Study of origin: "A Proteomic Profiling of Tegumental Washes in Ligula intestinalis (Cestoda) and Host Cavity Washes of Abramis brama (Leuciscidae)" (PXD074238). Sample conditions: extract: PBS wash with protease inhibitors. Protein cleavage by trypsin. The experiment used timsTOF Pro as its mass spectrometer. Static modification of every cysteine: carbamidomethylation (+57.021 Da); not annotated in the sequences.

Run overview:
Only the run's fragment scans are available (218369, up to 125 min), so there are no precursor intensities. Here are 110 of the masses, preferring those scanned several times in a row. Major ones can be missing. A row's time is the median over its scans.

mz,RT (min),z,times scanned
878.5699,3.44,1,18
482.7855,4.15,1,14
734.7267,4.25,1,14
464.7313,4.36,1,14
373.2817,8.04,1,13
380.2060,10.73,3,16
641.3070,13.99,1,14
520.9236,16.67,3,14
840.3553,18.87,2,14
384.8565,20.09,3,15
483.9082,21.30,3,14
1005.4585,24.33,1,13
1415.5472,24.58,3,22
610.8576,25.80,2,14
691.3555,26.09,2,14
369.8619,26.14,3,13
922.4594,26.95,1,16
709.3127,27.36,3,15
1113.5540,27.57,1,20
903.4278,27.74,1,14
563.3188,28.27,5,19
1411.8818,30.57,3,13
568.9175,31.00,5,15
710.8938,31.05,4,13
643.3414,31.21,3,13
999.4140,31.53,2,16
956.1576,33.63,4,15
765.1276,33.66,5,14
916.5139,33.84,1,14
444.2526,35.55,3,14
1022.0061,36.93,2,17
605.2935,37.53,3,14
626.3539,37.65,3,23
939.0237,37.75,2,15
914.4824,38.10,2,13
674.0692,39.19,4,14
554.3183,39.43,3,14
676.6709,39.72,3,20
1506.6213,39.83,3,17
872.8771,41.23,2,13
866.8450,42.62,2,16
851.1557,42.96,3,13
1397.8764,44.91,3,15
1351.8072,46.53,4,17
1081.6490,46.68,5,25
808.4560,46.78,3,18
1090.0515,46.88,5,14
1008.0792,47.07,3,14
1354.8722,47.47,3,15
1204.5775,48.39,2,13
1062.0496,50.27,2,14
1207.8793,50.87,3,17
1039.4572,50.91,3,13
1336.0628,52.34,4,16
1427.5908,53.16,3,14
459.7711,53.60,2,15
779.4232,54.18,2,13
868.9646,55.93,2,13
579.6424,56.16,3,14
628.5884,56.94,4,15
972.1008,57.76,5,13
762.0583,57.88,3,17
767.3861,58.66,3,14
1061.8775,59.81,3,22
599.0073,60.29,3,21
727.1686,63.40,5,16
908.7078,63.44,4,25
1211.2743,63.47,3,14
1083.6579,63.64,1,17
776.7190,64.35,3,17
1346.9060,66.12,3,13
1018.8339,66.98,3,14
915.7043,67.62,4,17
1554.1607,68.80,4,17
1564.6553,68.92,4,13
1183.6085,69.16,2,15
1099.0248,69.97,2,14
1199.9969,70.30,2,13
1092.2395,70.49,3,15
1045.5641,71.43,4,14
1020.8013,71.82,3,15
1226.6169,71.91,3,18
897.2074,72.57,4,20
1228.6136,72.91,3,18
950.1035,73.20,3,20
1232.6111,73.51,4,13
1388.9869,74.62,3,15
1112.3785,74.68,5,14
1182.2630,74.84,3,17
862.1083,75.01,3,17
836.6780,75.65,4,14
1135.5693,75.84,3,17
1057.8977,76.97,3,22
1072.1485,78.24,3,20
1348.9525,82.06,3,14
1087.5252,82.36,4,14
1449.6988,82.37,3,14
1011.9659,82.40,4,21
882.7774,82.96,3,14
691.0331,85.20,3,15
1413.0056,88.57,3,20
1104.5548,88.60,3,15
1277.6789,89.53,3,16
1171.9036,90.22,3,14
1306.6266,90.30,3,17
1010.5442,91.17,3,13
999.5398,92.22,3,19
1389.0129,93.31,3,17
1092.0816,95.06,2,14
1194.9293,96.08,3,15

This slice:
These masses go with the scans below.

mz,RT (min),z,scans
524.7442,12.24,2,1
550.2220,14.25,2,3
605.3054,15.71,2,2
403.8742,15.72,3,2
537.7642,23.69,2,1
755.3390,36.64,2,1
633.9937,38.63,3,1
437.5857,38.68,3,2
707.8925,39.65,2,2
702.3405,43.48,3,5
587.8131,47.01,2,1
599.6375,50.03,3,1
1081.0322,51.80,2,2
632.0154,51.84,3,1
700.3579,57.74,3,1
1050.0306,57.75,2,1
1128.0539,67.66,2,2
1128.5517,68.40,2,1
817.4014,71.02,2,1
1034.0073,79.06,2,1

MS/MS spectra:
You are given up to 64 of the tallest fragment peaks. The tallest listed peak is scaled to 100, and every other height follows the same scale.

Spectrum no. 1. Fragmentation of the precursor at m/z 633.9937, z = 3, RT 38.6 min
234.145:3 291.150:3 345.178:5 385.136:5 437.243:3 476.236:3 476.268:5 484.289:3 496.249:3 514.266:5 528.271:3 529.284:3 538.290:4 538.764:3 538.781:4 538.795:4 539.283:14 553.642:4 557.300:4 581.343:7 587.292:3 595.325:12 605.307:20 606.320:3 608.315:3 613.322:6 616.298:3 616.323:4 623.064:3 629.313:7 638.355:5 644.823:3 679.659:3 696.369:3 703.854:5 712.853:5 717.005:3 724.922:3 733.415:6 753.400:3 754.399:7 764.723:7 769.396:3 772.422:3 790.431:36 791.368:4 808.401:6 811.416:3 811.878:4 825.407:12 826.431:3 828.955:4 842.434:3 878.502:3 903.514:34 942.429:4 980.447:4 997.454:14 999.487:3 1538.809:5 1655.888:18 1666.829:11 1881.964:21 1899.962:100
Peptide matches: unidentified

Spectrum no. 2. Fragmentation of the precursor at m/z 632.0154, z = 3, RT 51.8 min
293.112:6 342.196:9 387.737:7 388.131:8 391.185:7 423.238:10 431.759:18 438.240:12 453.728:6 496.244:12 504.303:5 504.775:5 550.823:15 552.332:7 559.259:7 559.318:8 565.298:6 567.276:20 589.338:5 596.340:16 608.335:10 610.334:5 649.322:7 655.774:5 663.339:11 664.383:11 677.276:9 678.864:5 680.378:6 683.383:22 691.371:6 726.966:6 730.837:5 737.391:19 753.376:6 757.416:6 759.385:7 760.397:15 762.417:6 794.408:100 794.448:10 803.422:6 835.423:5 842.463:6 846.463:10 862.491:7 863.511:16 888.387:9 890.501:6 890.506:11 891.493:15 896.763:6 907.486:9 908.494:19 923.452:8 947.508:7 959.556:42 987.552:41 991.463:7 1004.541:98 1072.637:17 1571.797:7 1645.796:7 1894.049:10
Peptide matches: {"KLDKEYLPIGGLADFSK": "firm, 99%"}
Fragment annotation:
293.112 6 int. EY
342.196 9 ?
387.737 7 ?
388.131 8 ?
391.185 7 ?
423.238 10 ?
431.759 18 ?
438.240 12 ?
453.728 6 ?
496.244 12 y4
504.303 5 ?
504.775 5 ?
550.823 15 b9^2+
552.332 7 ?
559.259 7 ?
559.318 8 y11^2+
565.298 6 ?
567.276 20 y5
589.338 5 ?
596.340 16 b5-18
608.335 10 ?
610.334 5 ?
649.322 7 ?
655.774 5 ?
663.339 11 y6-17
664.383 11 b12^2+
677.276 9 ?
678.864 5 ?
680.378 6 ?
683.383 22 ?
691.371 6 ?
726.966 6 ?
730.837 5 ?
737.391 19 y7
753.376 6 ?
757.416 6 b14^2+
759.385 7 ?
760.397 15 b6-17
762.417 6 ?
794.408 100 y8
794.448 10 ?
803.422 6 ?
835.423 5 ?
842.463 6 ?
846.463 10 ?
862.491 7 ?
863.511 16 ?
888.387 9 ?
890.501 6 b7
890.506 11 ?
891.493 15 ?
896.763 6 ?
907.486 9 y9
908.494 19 ?
923.452 8 ?
947.508 7 ?
959.556 42 a8
987.552 41 b8
991.463 7 ?
1004.541 98 y10
1072.637 17 ?
1571.797 7 ?
1645.796 7 ?
1894.049 10 ?

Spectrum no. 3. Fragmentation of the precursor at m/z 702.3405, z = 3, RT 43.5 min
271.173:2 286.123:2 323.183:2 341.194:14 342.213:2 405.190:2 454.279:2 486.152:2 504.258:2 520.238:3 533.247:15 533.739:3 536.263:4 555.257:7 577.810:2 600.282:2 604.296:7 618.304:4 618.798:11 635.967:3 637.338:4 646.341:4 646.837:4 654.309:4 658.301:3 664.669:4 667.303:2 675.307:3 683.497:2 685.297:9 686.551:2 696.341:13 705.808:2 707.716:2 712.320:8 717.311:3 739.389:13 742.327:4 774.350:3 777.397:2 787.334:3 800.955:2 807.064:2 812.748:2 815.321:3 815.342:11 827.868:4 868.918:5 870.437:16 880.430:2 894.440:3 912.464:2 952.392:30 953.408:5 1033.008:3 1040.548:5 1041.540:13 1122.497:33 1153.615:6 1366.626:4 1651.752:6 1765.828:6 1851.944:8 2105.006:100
Peptide matches: {"ERT[-18.0106]ADMEHLGIMGPMIHGK": "tentative, 45%", "E[-18.0106]RTADMEHLGIMGPMIHGK": "speculative, 25%", "ERTAD[-18.0106]MEHLGIMGPMIHGK": "speculative, 15%"}
Positional isomers that this scan does not fully resolve.
Fragment annotation for the first candidate:
271.173 2 ?
286.123 2 int. MGP
323.183 2 y3-18
341.194 14 y3
342.213 2 ?
405.190 2 ?
454.279 2 y4
486.152 2 ?
504.258 2 ?
520.238 3 ?
533.247 15 b9^2+
533.739 3 ?
536.263 4 int. PMIHG
555.257 7 b5
577.810 2 ?
600.282 2 ?
604.296 7 ?
618.304 4 b11^2+
618.798 11 ?
635.967 3 ?
637.338 4 y12-17^2+
646.341 4 ?
646.837 4 ?
654.309 4 ?
658.301 3 ?
664.669 4 ?
667.303 2 ?
675.307 3 b12-17^2+
683.497 2 ?
685.297 9 ?
686.551 2 ?
696.341 13 precursor-18^3+
705.808 2 ?
707.716 2 ?
712.320 8 b13^2+
717.311 3 ?
739.389 13 y7
742.327 4 ?
774.350 3 ?
777.397 2 ?
787.334 3 ?
800.955 2 ?
807.064 2 ?
812.748 2 ?
815.321 3 ?
815.342 11 b7
827.868 4 ?
868.918 5 y16^2+
870.437 16 y8
880.430 2 ?
894.440 3 ?
912.464 2 ?
952.392 30 b8
953.408 5 ?
1033.008 3 ?
1040.548 5 y10
1041.540 13 ?
1122.497 33 b10
1153.615 6 y11
1366.626 4 b12
1651.752 6 b15
1765.828 6 ?
1851.944 8 ?
2105.006 100 precursor

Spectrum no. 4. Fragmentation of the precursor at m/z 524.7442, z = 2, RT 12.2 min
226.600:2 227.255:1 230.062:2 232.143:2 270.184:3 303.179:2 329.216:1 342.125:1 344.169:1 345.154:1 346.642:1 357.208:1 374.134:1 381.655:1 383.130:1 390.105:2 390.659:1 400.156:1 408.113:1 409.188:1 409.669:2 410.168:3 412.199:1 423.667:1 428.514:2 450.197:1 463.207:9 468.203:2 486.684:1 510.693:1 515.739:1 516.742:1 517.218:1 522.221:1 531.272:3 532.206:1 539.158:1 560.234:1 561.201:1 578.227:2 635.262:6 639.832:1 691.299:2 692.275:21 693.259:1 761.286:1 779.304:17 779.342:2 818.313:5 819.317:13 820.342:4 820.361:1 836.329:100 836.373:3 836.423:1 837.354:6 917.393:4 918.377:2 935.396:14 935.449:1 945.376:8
Peptide matches: {"LVGSGGDCAGR": "firm, 99%"}
Fragment annotation:
226.600 2 ?
227.255 1 ?
230.062 2 ?
232.143 2 y2
270.184 3 b3
303.179 2 y3
329.216 1 a4
342.125 1 ?
344.169 1 ?
345.154 1 ?
346.642 1 y7^2+
357.208 1 b4
374.134 1 ?
381.655 1 ?
383.130 1 ?
390.105 2 int. GGDC
390.659 1 ?
400.156 1 ?
408.113 1 ?
409.188 1 ?
409.669 2 y9-18^2+
410.168 3 ?
412.199 1 ?
423.667 1 ?
428.514 2 ?
450.197 1 ?
463.207 9 y4
468.203 2 y10^2+
486.684 1 ?
510.693 1 ?
515.739 1 precursor-18^2+
516.742 1 ?
517.218 1 ?
522.221 1 ?
531.272 3 ?
532.206 1 ?
539.158 1 ?
560.234 1 y5-18
561.201 1 y5-17
578.227 2 y5
635.262 6 y6
639.832 1 ?
691.299 2 ?
692.275 21 y7
693.259 1 ?
761.286 1 y8-18
779.304 17 y8
779.342 2 ?
818.313 5 y9-18
819.317 13 y9-17
820.342 4 ?
820.361 1 ?
836.329 100 y9
836.373 3 ?
836.423 1 ?
837.354 6 ?
917.393 4 y10-18
918.377 2 y10-17
935.396 14 y10
935.449 1 ?
945.376 8 ?

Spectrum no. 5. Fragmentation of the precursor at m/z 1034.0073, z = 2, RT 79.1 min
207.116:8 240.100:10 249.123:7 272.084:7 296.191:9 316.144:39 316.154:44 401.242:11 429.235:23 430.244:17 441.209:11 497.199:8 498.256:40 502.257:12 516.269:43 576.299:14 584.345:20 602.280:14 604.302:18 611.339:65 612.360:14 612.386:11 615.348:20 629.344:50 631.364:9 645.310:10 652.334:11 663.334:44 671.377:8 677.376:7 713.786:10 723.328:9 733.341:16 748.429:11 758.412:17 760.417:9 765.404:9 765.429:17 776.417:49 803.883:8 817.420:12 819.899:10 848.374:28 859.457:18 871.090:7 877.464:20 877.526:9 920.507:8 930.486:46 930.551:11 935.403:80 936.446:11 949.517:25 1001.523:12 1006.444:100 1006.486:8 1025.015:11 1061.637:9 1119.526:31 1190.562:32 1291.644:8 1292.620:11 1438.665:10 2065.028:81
Peptide matches: {"SDIISLFTALASDEQDSVR": "firm, 99%"}
Fragment annotation:
207.116 8 ?
240.100 10 ?
249.123 7 int. FT
272.084 7 ?
296.191 9 ?
316.144 39 ?
316.154 44 b3
401.242 11 ?
429.235 23 b4
430.244 17 ?
441.209 11 ?
497.199 8 ?
498.256 40 b5-18
502.257 12 ?
516.269 43 b5
576.299 14 ?
584.345 20 ?
602.280 14 ?
604.302 18 y5
611.339 65 b6-18
612.360 14 ?
612.386 11 ?
615.348 20 ?
629.344 50 b6
631.364 9 ?
645.310 10 ?
652.334 11 ?
663.334 44 ?
671.377 8 ?
677.376 7 ?
713.786 10 ?
723.328 9 ?
733.341 16 y6
748.429 11 ?
758.412 17 b7-18
760.417 9 ?
765.404 9 ?
765.429 17 ?
776.417 49 b7
803.883 8 ?
817.420 12 ?
819.899 10 y15^2+
848.374 28 y7
859.457 18 b8-18
871.090 7 ?
877.464 20 b8
877.526 9 ?
920.507 8 ?
930.486 46 b9-18
930.551 11 ?
935.403 80 y8
936.446 11 ?
949.517 25 ?
1001.523 12 ?
1006.444 100 y9
1006.486 8 ?
1025.015 11 precursor-18^2+
1061.637 9 ?
1119.526 31 y10
1190.562 32 y11
1291.644 8 ?
1292.620 11 ?
1438.665 10 y13
2065.028 81 ?

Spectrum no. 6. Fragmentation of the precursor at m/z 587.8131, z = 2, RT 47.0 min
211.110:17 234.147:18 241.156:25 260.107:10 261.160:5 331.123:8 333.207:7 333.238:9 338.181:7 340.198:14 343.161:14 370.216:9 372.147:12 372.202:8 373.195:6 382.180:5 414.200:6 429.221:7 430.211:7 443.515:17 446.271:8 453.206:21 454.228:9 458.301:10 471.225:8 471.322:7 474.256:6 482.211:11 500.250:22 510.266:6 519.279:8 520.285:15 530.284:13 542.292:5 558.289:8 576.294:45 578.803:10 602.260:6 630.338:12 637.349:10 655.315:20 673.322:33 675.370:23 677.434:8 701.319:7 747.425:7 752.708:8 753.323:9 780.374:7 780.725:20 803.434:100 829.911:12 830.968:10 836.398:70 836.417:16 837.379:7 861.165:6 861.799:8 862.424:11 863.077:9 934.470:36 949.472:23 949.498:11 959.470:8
Peptide matches: no confident match

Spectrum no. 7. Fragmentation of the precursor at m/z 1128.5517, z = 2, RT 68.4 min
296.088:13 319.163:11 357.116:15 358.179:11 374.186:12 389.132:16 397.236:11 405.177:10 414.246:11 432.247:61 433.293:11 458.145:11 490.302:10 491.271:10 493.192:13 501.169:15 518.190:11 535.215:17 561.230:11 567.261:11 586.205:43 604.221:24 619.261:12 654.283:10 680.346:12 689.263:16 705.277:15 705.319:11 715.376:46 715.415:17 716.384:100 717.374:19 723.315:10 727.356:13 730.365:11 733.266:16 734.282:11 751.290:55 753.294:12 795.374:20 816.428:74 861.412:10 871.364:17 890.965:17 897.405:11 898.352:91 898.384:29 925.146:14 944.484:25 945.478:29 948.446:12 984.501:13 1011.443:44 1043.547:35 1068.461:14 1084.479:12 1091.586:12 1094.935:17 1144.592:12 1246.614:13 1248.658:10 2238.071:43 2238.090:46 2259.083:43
Peptide matches: {"DTN[+0.9840]GSQFFITTVQTPWLDGK": "good, 95%"}
Fragment annotation:
296.088 13 ?
319.163 11 y3
357.116 15 ?
358.179 11 ?
374.186 12 ?
389.132 16 b4
397.236 11 ?
405.177 10 ?
414.246 11 ?
432.247 61 y4
433.293 11 ?
458.145 11 b5-18
490.302 10 ?
491.271 10 ?
493.192 13 ?
501.169 15 ?
518.190 11 ?
535.215 17 ?
561.230 11 ?
567.261 11 ?
586.205 43 b6-18
604.221 24 b6
619.261 12 ?
654.283 10 ?
680.346 12 ?
689.263 16 ?
705.277 15 ?
705.319 11 ?
715.376 46 y6
715.415 17 ?
716.384 100 ?
717.374 19 ?
723.315 10 ?
727.356 13 ?
730.365 11 ?
733.266 16 b7-18
734.282 11 ?
751.290 55 b7
753.294 12 ?
795.374 20 ?
816.428 74 y7
861.412 10 ?
871.364 17 ?
890.965 17 y15^2+
897.405 11 ?
898.352 91 b8
898.384 29 ?
925.146 14 ?
944.484 25 y8
945.478 29 ?
948.446 12 ?
984.501 13 ?
1011.443 44 b9
1043.547 35 y9
1068.461 14 ?
1084.479 12 ?
1091.586 12 ?
1094.935 17 ?
1144.592 12 y10
1246.614 13 ?
1248.658 10 ?
2238.071 43 ?
2238.090 46 ?
2259.083 43 ?

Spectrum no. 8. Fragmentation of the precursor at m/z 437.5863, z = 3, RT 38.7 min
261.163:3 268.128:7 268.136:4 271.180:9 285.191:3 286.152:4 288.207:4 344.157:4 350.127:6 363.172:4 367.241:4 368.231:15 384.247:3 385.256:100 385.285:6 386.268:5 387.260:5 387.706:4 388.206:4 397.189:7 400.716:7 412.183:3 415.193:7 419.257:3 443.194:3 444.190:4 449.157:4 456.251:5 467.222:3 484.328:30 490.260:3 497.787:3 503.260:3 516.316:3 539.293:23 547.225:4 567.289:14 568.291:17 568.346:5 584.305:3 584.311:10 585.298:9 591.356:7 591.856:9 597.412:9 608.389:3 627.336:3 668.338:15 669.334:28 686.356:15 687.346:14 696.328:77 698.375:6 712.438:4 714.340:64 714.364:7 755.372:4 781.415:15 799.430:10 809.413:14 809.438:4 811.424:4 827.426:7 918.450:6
Peptide matches: {"[+27.9949]-EGIKEEIVPLR": "good, 90%"}
Fragment annotation:
261.163 3 ?
268.128 7 ?
268.136 4 ?
271.180 9 y2-17
285.191 3 ?
286.152 4 ?
288.207 4 y2
344.157 4 ?
350.127 6 ?
363.172 4 ?
367.241 4 ?
368.231 15 y3-17
384.247 3 ?
385.256 100 y3
385.285 6 ?
386.268 5 ?
387.260 5 ?
387.706 4 ?
388.206 4 ?
397.189 7 ?
400.716 7 ?
412.183 3 ?
415.193 7 ?
419.257 3 y7-18^2+
443.194 3 ?
444.190 4 ?
449.157 4 ?
456.251 5 b4
467.222 3 ?
484.328 30 y4
490.260 3 ?
497.787 3 ?
503.260 3 ?
516.316 3 ?
539.293 23 ?
547.225 4 ?
567.289 14 b5-18
568.291 17 ?
568.346 5 y10-18^2+
584.305 3 ?
584.311 10 ?
585.298 9 b5
591.356 7 ?
591.856 9 ?
597.412 9 y5
608.389 3 ?
627.336 3 ?
668.338 15 ?
669.334 28 ?
686.356 15 ?
687.346 14 ?
696.328 77 b6-18
698.375 6 ?
712.438 4 ?
714.340 64 b6
714.364 7 ?
755.372 4 ?
781.415 15 ?
799.430 10 a7
809.413 14 b7-18
809.438 4 ?
811.424 4 ?
827.426 7 b7
918.450 6 ?

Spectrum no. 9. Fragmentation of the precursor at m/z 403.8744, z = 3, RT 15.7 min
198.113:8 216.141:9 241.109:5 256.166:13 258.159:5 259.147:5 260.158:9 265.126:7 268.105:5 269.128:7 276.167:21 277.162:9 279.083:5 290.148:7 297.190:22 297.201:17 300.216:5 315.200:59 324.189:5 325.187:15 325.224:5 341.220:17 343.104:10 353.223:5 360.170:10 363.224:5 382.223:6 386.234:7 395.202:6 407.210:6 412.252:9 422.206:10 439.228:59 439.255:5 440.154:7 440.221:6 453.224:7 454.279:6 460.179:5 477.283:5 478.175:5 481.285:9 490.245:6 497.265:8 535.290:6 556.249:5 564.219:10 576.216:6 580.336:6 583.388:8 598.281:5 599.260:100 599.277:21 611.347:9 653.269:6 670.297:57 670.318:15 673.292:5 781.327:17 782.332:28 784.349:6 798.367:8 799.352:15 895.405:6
Peptide matches: {"SKVPQACYTR": "firm, 99%"}
Fragment annotation:
198.113 8 ?
216.141 9 ?
241.109 5 ?
256.166 13 ?
258.159 5 y2-18
259.147 5 ?
260.158 9 ?
265.126 7 ?
268.105 5 ?
269.128 7 ?
276.167 21 y2
277.162 9 ?
279.083 5 ?
290.148 7 ?
297.190 22 b3-18
297.201 17 ?
300.216 5 ?
315.200 59 b3
324.189 5 ?
325.187 15 int. VPQ
325.224 5 int. KVP
341.220 17 ?
343.104 10 ?
353.223 5 ?
360.170 10 ?
363.224 5 ?
382.223 6 ?
386.234 7 ?
395.202 6 ?
407.210 6 ?
412.252 9 b4
422.206 10 y3-17
439.228 59 y3
439.255 5 ?
440.154 7 ?
440.221 6 ?
453.224 7 ?
454.279 6 ?
460.179 5 ?
477.283 5 ?
478.175 5 ?
481.285 9 ?
490.245 6 ?
497.265 8 ?
535.290 6 ?
556.249 5 ?
564.219 10 ?
576.216 6 ?
580.336 6 ?
583.388 8 ?
598.281 5 ?
599.260 100 y4
599.277 21 ?
611.347 9 b6
653.269 6 y5-17
670.297 57 y5
670.318 15 ?
673.292 5 ?
781.327 17 y6-17
782.332 28 ?
784.349 6 ?
798.367 8 y6
799.352 15 ?
895.405 6 y7

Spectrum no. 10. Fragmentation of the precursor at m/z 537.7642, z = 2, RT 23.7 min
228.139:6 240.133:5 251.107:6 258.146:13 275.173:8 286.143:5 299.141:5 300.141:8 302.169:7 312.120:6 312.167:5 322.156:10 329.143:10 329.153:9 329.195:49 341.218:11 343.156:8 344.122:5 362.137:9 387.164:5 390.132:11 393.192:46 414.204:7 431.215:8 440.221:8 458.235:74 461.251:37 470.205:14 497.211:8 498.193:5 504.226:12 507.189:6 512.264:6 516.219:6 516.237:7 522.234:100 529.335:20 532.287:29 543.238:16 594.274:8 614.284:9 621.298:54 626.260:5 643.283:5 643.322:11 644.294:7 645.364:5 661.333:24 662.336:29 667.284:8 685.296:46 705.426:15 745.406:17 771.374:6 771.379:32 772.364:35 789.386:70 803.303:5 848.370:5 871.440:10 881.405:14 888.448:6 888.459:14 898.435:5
Peptide matches: {"ADVQEAWQK": "firm, 99%"}
Fragment annotation:
228.139 6 ?
240.133 5 ?
251.107 6 ?
258.146 13 a3
275.173 8 y2
286.143 5 b3
299.141 5 ?
300.141 8 ?
302.169 7 ?
312.120 6 ?
312.167 5 ?
322.156 10 ?
329.143 10 ?
329.153 9 ?
329.195 49 ?
341.218 11 ?
343.156 8 ?
344.122 5 ?
362.137 9 ?
387.164 5 int. EAW
390.132 11 ?
393.192 46 ?
414.204 7 b4
431.215 8 ?
440.221 8 ?
458.235 74 ?
461.251 37 y3
470.205 14 ?
497.211 8 ?
498.193 5 ?
504.226 12 ?
507.189 6 ?
512.264 6 ?
516.219 6 ?
516.237 7 ?
522.234 100 ?
529.335 20 ?
532.287 29 y4
543.238 16 b5
594.274 8 ?
614.284 9 b6
621.298 54 ?
626.260 5 ?
643.283 5 ?
643.322 11 y5-18
644.294 7 y5-17
645.364 5 ?
661.333 24 y5
662.336 29 ?
667.284 8 ?
685.296 46 ?
705.426 15 ?
745.406 17 ?
771.374 6 ?
771.379 32 y6-18
772.364 35 y6-17
789.386 70 y6
803.303 5 ?
848.370 5 ?
871.440 10 y7-17
881.405 14 ?
888.448 6 ?
888.459 14 y7
898.435 5 ?

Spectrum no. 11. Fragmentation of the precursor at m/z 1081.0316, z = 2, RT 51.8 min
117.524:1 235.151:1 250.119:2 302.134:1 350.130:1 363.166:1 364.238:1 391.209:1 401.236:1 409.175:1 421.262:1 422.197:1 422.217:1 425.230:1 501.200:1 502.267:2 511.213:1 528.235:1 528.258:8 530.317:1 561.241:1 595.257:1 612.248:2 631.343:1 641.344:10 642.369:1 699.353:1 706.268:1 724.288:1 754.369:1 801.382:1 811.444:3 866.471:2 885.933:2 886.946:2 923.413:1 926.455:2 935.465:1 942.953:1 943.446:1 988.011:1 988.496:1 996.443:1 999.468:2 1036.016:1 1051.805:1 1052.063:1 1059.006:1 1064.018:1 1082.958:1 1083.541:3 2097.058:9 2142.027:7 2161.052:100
Peptide matches: none found

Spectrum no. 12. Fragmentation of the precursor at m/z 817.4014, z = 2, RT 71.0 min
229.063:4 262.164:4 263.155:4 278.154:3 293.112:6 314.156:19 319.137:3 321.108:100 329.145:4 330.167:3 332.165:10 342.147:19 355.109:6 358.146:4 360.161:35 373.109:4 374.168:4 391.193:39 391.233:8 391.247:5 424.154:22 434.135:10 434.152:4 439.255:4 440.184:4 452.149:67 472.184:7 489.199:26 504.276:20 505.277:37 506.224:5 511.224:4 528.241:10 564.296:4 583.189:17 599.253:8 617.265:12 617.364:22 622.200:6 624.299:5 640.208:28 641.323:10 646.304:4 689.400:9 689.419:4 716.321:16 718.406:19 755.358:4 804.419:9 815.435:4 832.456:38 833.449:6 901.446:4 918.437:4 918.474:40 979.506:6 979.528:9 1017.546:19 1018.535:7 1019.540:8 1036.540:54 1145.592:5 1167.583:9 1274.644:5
Peptide matches: {"MN[+0.9840]LEQVNDAINLMK": "good, 95%"}
Fragment annotation:
229.063 4 b2-18
262.164 4 ?
263.155 4 ?
278.154 3 y2
293.112 6 ?
314.156 19 ?
319.137 3 ?
321.108 100 ?
329.145 4 int. VND
330.167 3 ?
332.165 10 a3
342.147 19 b3-18
355.109 6 ?
358.146 4 ?
360.161 35 b3
373.109 4 ?
374.168 4 ?
391.193 39 ?
391.233 8 y3
391.247 5 ?
424.154 22 ?
434.135 10 ?
434.152 4 ?
439.255 4 ?
440.184 4 ?
452.149 67 ?
472.184 7 b4-17
489.199 26 b4
504.276 20 ?
505.277 37 y4
506.224 5 ?
511.224 4 ?
528.241 10 ?
564.296 4 y10-18^2+
583.189 17 ?
599.253 8 b5-18
617.265 12 b5
617.364 22 ?
622.200 6 ?
624.299 5 ?
640.208 28 ?
641.323 10 ?
646.304 4 ?
689.400 9 y6
689.419 4 ?
716.321 16 b6
718.406 19 ?
755.358 4 ?
804.419 9 y7
815.435 4 ?
832.456 38 ?
833.449 6 ?
901.446 4 y8-17
918.437 4 ?
918.474 40 y8
979.506 6 ?
979.528 9 ?
1017.546 19 y9
1018.535 7 ?
1019.540 8 ?
1036.540 54 ?
1145.592 5 y10
1167.583 9 ?
1274.644 5 y11

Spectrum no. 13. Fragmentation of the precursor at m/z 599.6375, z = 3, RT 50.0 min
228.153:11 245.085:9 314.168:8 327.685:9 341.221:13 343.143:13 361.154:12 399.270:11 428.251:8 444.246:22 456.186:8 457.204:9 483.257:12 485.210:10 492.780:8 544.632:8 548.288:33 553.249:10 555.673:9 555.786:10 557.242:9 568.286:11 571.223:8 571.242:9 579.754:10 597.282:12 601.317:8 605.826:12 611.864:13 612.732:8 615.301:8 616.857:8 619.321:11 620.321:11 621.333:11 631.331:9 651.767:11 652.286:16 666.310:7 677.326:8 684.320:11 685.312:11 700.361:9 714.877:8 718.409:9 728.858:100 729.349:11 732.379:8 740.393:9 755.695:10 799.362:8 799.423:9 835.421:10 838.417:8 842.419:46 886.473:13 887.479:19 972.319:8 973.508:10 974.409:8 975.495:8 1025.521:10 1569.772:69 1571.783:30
Peptide matches: {"LNLSCVHSPAVAELMR": "firm, 99%"}
Fragment annotation:
228.153 11 ?
245.085 9 ?
314.168 8 int. AEL
327.685 9 ?
341.221 13 b3
343.143 13 int. LSC-18
361.154 12 int. LSC
399.270 11 ?
428.251 8 b4
444.246 22 ?
456.186 8 ?
457.204 9 ?
483.257 12 ?
485.210 10 ?
492.780 8 ?
544.632 8 ?
548.288 33 y4
553.249 10 ?
555.673 9 ?
555.786 10 y10^2+
557.242 9 ?
568.286 11 ?
571.223 8 ?
571.242 9 ?
579.754 10 ?
597.282 12 ?
601.317 8 y5-18
605.826 12 ?
611.864 13 ?
612.732 8 ?
615.301 8 ?
616.857 8 ?
619.321 11 y5
620.321 11 ?
621.333 11 ?
631.331 9 ?
651.767 11 ?
652.286 16 ?
666.310 7 ?
677.326 8 ?
684.320 11 ?
685.312 11 ?
700.361 9 ?
714.877 8 ?
718.409 9 ?
728.858 100 y13^2+
729.349 11 ?
732.379 8 ?
740.393 9 ?
755.695 10 ?
799.362 8 ?
799.423 9 ?
835.421 10 ?
838.417 8 ?
842.419 46 y15^2+
886.473 13 y8
887.479 19 ?
972.319 8 ?
973.508 10 y9
974.409 8 ?
975.495 8 ?
1025.521 10 ?
1569.772 69 y14
1571.783 30 ?

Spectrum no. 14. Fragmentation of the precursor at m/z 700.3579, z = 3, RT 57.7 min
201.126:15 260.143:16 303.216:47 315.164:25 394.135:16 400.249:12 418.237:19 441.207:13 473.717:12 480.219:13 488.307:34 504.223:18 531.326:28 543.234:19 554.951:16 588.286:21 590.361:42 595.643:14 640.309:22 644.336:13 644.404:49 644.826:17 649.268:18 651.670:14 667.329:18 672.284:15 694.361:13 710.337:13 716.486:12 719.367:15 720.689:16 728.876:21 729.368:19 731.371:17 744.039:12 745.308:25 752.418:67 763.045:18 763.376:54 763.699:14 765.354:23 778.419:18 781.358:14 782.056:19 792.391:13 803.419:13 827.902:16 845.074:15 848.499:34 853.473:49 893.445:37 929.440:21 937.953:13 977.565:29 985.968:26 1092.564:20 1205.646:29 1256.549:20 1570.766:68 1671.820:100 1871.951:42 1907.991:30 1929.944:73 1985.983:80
Peptide matches: {"LGGSLTDSYLDEGFLLDKR": "firm, 99%"}
Fragment annotation:
201.126 15 ?
260.143 16 ?
303.216 47 y2
315.164 25 b4
394.135 16 ?
400.249 12 ?
418.237 19 y3
441.207 13 ?
473.717 12 ?
480.219 13 ?
488.307 34 ?
504.223 18 ?
531.326 28 y4
543.234 19 ?
554.951 16 ?
588.286 21 ?
590.361 42 ?
595.643 14 ?
640.309 22 ?
644.336 13 b7
644.404 49 y5
644.826 17 ?
649.268 18 ?
651.670 14 ?
667.329 18 ?
672.284 15 ?
694.361 13 precursor-18^3+
710.337 13 ?
716.486 12 ?
719.367 15 y12-18^2+
720.689 16 ?
728.876 21 ?
729.368 19 ?
731.371 17 b8
744.039 12 ?
745.308 25 ?
752.418 67 ?
763.045 18 ?
763.376 54 ?
763.699 14 ?
765.354 23 ?
778.419 18 ?
781.358 14 ?
782.056 19 ?
792.391 13 ?
803.419 13 ?
827.902 16 y14-17^2+
845.074 15 ?
848.499 34 y7
853.473 49 ?
893.445 37 ?
929.440 21 ?
937.953 13 ?
977.565 29 ?
985.968 26 ?
1092.564 20 y9
1205.646 29 y10
1256.549 20 ?
1570.766 68 y13
1671.820 100 y14
1871.951 42 y16
1907.991 30 ?
1929.944 73 ?
1985.983 80 y18

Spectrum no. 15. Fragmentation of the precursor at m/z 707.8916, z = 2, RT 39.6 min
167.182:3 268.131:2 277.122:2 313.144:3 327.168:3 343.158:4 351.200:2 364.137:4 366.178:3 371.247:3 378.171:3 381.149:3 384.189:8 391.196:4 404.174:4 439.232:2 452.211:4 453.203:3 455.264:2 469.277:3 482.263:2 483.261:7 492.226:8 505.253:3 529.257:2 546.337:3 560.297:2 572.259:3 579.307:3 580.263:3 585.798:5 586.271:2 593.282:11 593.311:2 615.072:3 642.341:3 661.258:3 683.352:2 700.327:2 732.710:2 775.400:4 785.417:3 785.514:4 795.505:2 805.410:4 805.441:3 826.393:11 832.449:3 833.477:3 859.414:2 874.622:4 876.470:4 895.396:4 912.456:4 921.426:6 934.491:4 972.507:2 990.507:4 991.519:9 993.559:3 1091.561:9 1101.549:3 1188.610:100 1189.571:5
Peptide matches: {"LLPTGGAVLTSEEK": "good, 90%"}
Fragment annotation:
167.182 3 ?
268.131 2 ?
277.122 2 ?
313.144 3 ?
327.168 3 ?
343.158 4 ?
351.200 2 ?
364.137 4 ?
366.178 3 ?
371.247 3 ?
378.171 3 ?
381.149 3 ?
384.189 8 int. PTGGA
391.196 4 ?
404.174 4 ?
439.232 2 ?
452.211 4 ?
453.203 3 ?
455.264 2 ?
469.277 3 ?
482.263 2 ?
483.261 7 int. PTGGAV
492.226 8 y4
505.253 3 ?
529.257 2 ?
546.337 3 ?
560.297 2 ?
572.259 3 ?
579.307 3 ?
580.263 3 ?
585.798 5 y12-18^2+
586.271 2 ?
593.282 11 y5
593.311 2 ?
615.072 3 ?
642.341 3 y13-18^2+
661.258 3 ?
683.352 2 ?
700.327 2 ?
732.710 2 ?
775.400 4 ?
785.417 3 ?
785.514 4 ?
795.505 2 ?
805.410 4 ?
805.441 3 y7
826.393 11 ?
832.449 3 ?
833.477 3 ?
859.414 2 ?
874.622 4 ?
876.470 4 y8
895.396 4 ?
912.456 4 ?
921.426 6 ?
934.491 4 ?
972.507 2 y10-18
990.507 4 y10
991.519 9 ?
993.559 3 ?
1091.561 9 y11
1101.549 3 ?
1188.610 100 y12
1189.571 5 ?

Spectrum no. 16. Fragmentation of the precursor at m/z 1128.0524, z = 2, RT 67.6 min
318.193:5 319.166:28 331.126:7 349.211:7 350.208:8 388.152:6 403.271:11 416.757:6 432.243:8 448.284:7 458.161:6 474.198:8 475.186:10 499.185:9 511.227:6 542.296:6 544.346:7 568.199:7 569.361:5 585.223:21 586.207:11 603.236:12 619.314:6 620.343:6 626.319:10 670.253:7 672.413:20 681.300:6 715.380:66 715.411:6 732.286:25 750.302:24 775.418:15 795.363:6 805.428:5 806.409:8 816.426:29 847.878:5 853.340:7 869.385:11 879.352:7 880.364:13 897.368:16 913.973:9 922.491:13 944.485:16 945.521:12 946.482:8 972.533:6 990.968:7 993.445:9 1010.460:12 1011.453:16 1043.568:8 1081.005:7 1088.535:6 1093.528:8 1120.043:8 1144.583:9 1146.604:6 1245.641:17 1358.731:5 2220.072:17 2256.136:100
Compared with scan 7, the neutral mass is about 1.00 Da lighter. Recurring here: that scan's y3, y4, y6, y7, y8, y9 and y10. Moved by the same mass: that scan's b6 to 603.24, b7 to 750.30, b8 to 897.37, b9 to 1010.46.
Peptide matches: {"DTNGSQFFITTVQTPWLDGK": "firm, 99%"}
Fragment annotation:
318.193 5 ?
319.166 28 y3
331.126 7 b3
349.211 7 ?
350.208 8 ?
388.152 6 b4
403.271 11 ?
416.757 6 ?
432.243 8 y4
448.284 7 ?
458.161 6 b5-17
474.198 8 ?
475.186 10 b5
499.185 9 ?
511.227 6 ?
542.296 6 ?
544.346 7 ?
568.199 7 ?
569.361 5 ?
585.223 21 b6-18
586.207 11 b6-17
603.236 12 b6
619.314 6 ?
620.343 6 ?
626.319 10 ?
670.253 7 ?
672.413 20 ?
681.300 6 ?
715.380 66 y6
715.411 6 ?
732.286 25 b7-18
750.302 24 b7
775.418 15 ?
795.363 6 ?
805.428 5 ?
806.409 8 ?
816.426 29 y7
847.878 5 ?
853.340 7 ?
869.385 11 a8
879.352 7 b8-18
880.364 13 b8-17
897.368 16 b8
913.973 9 ?
922.491 13 ?
944.485 16 y8
945.521 12 ?
946.482 8 ?
972.533 6 ?
990.968 7 ?
993.445 9 b9-17
1010.460 12 b9
1011.453 16 ?
1043.568 8 y9
1081.005 7 ?
1088.535 6 ?
1093.528 8 ?
1120.043 8 ?
1144.583 9 y10
1146.604 6 ?
1245.641 17 y11
1358.731 5 y12
2220.072 17 ?
2256.136 100 ?

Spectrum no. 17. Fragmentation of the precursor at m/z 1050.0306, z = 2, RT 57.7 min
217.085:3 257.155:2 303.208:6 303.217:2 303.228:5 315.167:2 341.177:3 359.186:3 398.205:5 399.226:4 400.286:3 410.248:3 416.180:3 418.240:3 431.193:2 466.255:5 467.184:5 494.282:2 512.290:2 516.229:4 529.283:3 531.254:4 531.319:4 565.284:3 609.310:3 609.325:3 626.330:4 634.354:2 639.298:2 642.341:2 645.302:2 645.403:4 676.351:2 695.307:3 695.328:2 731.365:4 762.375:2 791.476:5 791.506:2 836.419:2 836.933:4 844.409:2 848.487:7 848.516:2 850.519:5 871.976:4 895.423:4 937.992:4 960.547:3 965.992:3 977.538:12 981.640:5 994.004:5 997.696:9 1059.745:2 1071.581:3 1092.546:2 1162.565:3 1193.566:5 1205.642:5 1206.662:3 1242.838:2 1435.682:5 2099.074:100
Same neutral mass as scan 14, at another charge and at about the same time. Recurring here: that scan's b4, b8, y2, y3, y4, y7 and y10.
Peptide matches: {"LGGSLTDSYLDEGFLLDKR": "firm, 99%"}
Fragment annotation:
217.085 3 ?
257.155 2 ?
303.208 6 ?
303.217 2 y2
303.228 5 ?
315.167 2 b4
341.177 3 ?
359.186 3 ?
398.205 5 ?
399.226 4 ?
400.286 3 ?
410.248 3 ?
416.180 3 ?
418.240 3 y3
431.193 2 ?
466.255 5 ?
467.184 5 ?
494.282 2 ?
512.290 2 ?
516.229 4 ?
529.283 3 ?
531.254 4 ?
531.319 4 y4
565.284 3 ?
609.310 3 ?
609.325 3 ?
626.330 4 ?
634.354 2 ?
639.298 2 ?
642.341 2 ?
645.302 2 ?
645.403 4 ?
676.351 2 y11-17^2+
695.307 3 ?
695.328 2 ?
731.365 4 b8
762.375 2 ?
791.476 5 y6
791.506 2 ?
836.419 2 y14^2+
836.933 4 ?
844.409 2 ?
848.487 7 y7
848.516 2 ?
850.519 5 ?
871.976 4 ?
895.423 4 ?
937.992 4 ?
960.547 3 ?
965.992 3 ?
977.538 12 y8
981.640 5 ?
994.004 5 ?
997.696 9 ?
1059.745 2 ?
1071.581 3 ?
1092.546 2 ?
1162.565 3 ?
1193.566 5 ?
1205.642 5 y10
1206.662 3 ?
1242.838 2 ?
1435.682 5 ?
2099.074 100 precursor

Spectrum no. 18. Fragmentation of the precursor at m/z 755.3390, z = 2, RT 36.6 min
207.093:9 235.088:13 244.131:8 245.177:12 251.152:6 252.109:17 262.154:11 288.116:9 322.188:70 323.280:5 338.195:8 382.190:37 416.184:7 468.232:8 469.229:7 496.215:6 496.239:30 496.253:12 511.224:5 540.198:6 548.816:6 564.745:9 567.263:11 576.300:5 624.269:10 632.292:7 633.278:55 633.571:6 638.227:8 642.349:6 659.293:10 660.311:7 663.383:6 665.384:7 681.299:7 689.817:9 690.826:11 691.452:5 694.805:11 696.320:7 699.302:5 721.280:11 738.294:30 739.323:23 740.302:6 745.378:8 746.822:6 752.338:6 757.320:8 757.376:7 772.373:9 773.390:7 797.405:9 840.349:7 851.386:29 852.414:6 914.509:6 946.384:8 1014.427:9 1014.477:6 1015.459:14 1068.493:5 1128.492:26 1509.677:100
Peptide matches: {"MLHNYIGDEDFR": "firm, 99%"}
Fragment annotation:
207.093 9 ?
235.088 13 ?
244.131 8 ?
245.177 12 ?
251.152 6 int. LH
252.109 17 int. HN
262.154 11 ?
288.116 9 ?
322.188 70 y2
323.280 5 ?
338.195 8 ?
382.190 37 b3
416.184 7 ?
468.232 8 ?
469.229 7 ?
496.215 6 ?
496.239 30 b4
496.253 12 ?
511.224 5 ?
540.198 6 ?
548.816 6 ?
564.745 9 y9^2+
567.263 11 ?
576.300 5 ?
624.269 10 y10-18^2+
632.292 7 ?
633.278 55 y10^2+
633.571 6 ?
638.227 8 ?
642.349 6 ?
659.293 10 b5
660.311 7 ?
663.383 6 ?
665.384 7 ?
681.299 7 y11-17^2+
689.817 9 y11^2+
690.826 11 ?
691.452 5 ?
694.805 11 ?
696.320 7 ?
699.302 5 ?
721.280 11 y6-17
738.294 30 y6
739.323 23 ?
740.302 6 ?
745.378 8 ?
746.822 6 precursor-17^2+
752.338 6 ?
757.320 8 ?
757.376 7 ?
772.373 9 b6
773.390 7 ?
797.405 9 ?
840.349 7 ?
851.386 29 y7
852.414 6 ?
914.509 6 ?
946.384 8 ?
1014.427 9 ?
1014.477 6 ?
1015.459 14 ?
1068.493 5 ?
1128.492 26 y9
1509.677 100 precursor

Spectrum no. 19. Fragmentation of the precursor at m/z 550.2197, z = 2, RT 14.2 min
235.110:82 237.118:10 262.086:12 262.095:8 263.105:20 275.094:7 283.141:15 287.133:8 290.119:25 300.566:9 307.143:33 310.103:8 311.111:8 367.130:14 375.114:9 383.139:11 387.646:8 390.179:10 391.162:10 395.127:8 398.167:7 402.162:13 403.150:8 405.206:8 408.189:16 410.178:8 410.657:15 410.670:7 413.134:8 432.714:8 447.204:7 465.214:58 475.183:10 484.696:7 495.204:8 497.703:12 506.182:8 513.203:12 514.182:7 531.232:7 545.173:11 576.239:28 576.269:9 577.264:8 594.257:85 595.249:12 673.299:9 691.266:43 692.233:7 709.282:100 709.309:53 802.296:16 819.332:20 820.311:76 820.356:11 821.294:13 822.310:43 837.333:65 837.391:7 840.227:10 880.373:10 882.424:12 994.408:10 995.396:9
Peptide matches: {"DFQDEGTCK": "firm, 99%"}
Fragment annotation:
235.110 82 a2
237.118 10 ?
262.086 12 int. TC
262.095 8 ?
263.105 20 b2
275.094 7 ?
283.141 15 ?
287.133 8 ?
290.119 25 y2-17
300.566 9 ?
307.143 33 y2
310.103 8 ?
311.111 8 ?
367.130 14 ?
375.114 9 ?
383.139 11 ?
387.646 8 ?
390.179 10 y3-18
391.162 10 b3
395.127 8 ?
398.167 7 ?
402.162 13 ?
403.150 8 ?
405.206 8 ?
408.189 16 y3
410.178 8 ?
410.657 15 y7-17^2+
410.670 7 ?
413.134 8 ?
432.714 8 ?
447.204 7 y4-18
465.214 58 y4
475.183 10 ?
484.696 7 ?
495.204 8 ?
497.703 12 ?
506.182 8 b4
513.203 12 ?
514.182 7 ?
531.232 7 ?
545.173 11 ?
576.239 28 y5-18
576.269 9 ?
577.264 8 ?
594.257 85 y5
595.249 12 ?
673.299 9 ?
691.266 43 y6-18
692.233 7 ?
709.282 100 y6
709.309 53 ?
802.296 16 ?
819.332 20 y7-18
820.311 76 y7-17
820.356 11 ?
821.294 13 ?
822.310 43 ?
837.333 65 y7
837.391 7 ?
840.227 10 ?
880.373 10 ?
882.424 12 ?
994.408 10 ?
995.396 9 ?

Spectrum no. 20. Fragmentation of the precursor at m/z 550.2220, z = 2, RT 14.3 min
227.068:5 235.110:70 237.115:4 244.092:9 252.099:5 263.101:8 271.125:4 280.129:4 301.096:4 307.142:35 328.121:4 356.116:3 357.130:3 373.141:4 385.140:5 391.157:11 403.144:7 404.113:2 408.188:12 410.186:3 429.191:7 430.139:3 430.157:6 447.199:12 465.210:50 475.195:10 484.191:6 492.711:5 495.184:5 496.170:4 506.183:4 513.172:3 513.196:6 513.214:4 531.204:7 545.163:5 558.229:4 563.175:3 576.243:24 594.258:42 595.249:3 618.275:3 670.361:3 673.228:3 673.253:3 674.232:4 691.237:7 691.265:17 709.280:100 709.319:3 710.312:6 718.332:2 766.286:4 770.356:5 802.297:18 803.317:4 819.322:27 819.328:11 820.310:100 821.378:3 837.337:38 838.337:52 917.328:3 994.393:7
The same precursor as scan 19 and at about the same time. Shared peaks include scan 19's b3, b4, y2, y3, y4, y5, y6 and y7.
Peptide matches: {"DFQDEGTCK": "firm, 99%"}
Fragment annotation:
227.068 5 ?
235.110 70 a2
237.115 4 ?
244.092 9 int. QD
252.099 5 ?
263.101 8 b2
271.125 4 ?
280.129 4 ?
301.096 4 ?
307.142 35 y2
328.121 4 ?
356.116 3 ?
357.130 3 ?
373.141 4 ?
385.140 5 ?
391.157 11 b3
403.144 7 int. DEGT
404.113 2 ?
408.188 12 y3
410.186 3 ?
429.191 7 ?
430.139 3 ?
430.157 6 int. QDEG
447.199 12 y4-18
465.210 50 y4
475.195 10 ?
484.191 6 y8-17^2+
492.711 5 y8^2+
495.184 5 ?
496.170 4 ?
506.183 4 b4
513.172 3 ?
513.196 6 ?
513.214 4 ?
531.204 7 ?
545.163 5 ?
558.229 4 ?
563.175 3 ?
576.243 24 y5-18
594.258 42 y5
595.249 3 ?
618.275 3 ?
670.361 3 ?
673.228 3 ?
673.253 3 ?
674.232 4 b6-18
691.237 7 ?
691.265 17 y6-18
709.280 100 y6
709.319 3 ?
710.312 6 ?
718.332 2 ?
766.286 4 ?
770.356 5 ?
802.297 18 ?
803.317 4 ?
819.322 27 ?
819.328 11 y7-18
820.310 100 y7-17
821.378 3 ?
837.337 38 y7
838.337 52 ?
917.328 3 ?
994.393 7 ?

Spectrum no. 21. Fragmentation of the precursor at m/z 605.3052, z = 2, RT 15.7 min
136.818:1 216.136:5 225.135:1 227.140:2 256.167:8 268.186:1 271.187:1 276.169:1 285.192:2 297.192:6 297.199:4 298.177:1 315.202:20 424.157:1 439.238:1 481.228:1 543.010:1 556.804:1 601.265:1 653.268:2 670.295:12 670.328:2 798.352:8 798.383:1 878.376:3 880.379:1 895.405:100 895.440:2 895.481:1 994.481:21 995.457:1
The same neutral mass as scan 9, in a different charge state and at about the same time. The peaks in common include scan 9's b3, y2, y3, y5, y6 and y7.
Peptide matches: {"SKVPQACYTR": "firm, 99%"}
Fragment annotation:
136.818 1 ?
216.136 5 b2
225.135 1 ?
227.140 2 ?
256.167 8 ?
268.186 1 ?
271.187 1 ?
276.169 1 y2
285.192 2 ?
297.192 6 b3-18
297.199 4 ?
298.177 1 b3-17
315.202 20 b3
424.157 1 ?
439.238 1 y3
481.228 1 ?
543.010 1 ?
556.804 1 ?
601.265 1 ?
653.268 2 y5-17
670.295 12 y5
670.328 2 ?
798.352 8 y6
798.383 1 ?
878.376 3 y7-17
880.379 1 ?
895.405 100 y7
895.440 2 ?
895.481 1 ?
994.481 21 y8
995.457 1 ?

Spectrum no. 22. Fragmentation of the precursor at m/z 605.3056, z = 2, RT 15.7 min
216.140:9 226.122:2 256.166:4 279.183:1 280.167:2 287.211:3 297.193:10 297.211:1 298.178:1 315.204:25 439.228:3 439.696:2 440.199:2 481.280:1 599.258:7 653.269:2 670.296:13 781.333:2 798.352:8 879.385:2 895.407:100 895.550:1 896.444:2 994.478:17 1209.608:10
Same precursor as scan 21 and at about the same time. Shared peaks include that scan's b3, y3, y5, y6, y7 and y8.
Peptide matches: {"SKVPQACYTR": "firm, 99%"}
Fragment annotation:
216.140 9 ?
226.122 2 ?
256.166 4 ?
279.183 1 ?
280.167 2 ?
287.211 3 a3
297.193 10 b3-18
297.211 1 ?
298.178 1 b3-17
315.204 25 b3
439.228 3 y3
439.696 2 y7-17^2+
440.199 2 y7-17^2+ M+1
481.280 1 ?
599.258 7 y4
653.269 2 y5-17
670.296 13 y5
781.333 2 y6-17
798.352 8 y6
879.385 2 ?
895.407 100 y7
895.550 1 ?
896.444 2 ?
994.478 17 y8
1209.608 10 precursor

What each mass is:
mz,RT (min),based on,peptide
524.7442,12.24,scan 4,LVGSGGDCAGR
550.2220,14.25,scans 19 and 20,DFQDEGTCK
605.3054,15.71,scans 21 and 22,SKVPQACYTR
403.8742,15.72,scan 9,SKVPQACYTR
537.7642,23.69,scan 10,ADVQEAWQK
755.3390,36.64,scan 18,MLHNYIGDEDFR
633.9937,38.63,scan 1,unknown
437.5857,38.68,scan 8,[+27.9949]-EGIKEEIVPLR
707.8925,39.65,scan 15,LLPTGGAVLTSEEK
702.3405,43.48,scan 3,ERT[-18.0106]ADMEHLGIMGPMIHGK (site uncertain)
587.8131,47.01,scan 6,unknown
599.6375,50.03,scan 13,LNLSCVHSPAVAELMR
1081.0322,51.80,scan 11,unknown
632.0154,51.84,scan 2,KLDKEYLPIGGLADFSK
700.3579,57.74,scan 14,LGGSLTDSYLDEGFLLDKR
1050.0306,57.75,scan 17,LGGSLTDSYLDEGFLLDKR
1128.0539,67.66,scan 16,DTNGSQFFITTVQTPWLDGK
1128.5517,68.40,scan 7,DTN[+0.9840]GSQFFITTVQTPWLDGK
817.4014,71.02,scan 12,MN[+0.9840]LEQVNDAINLMK
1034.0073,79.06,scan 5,SDIISLFTALASDEQDSVR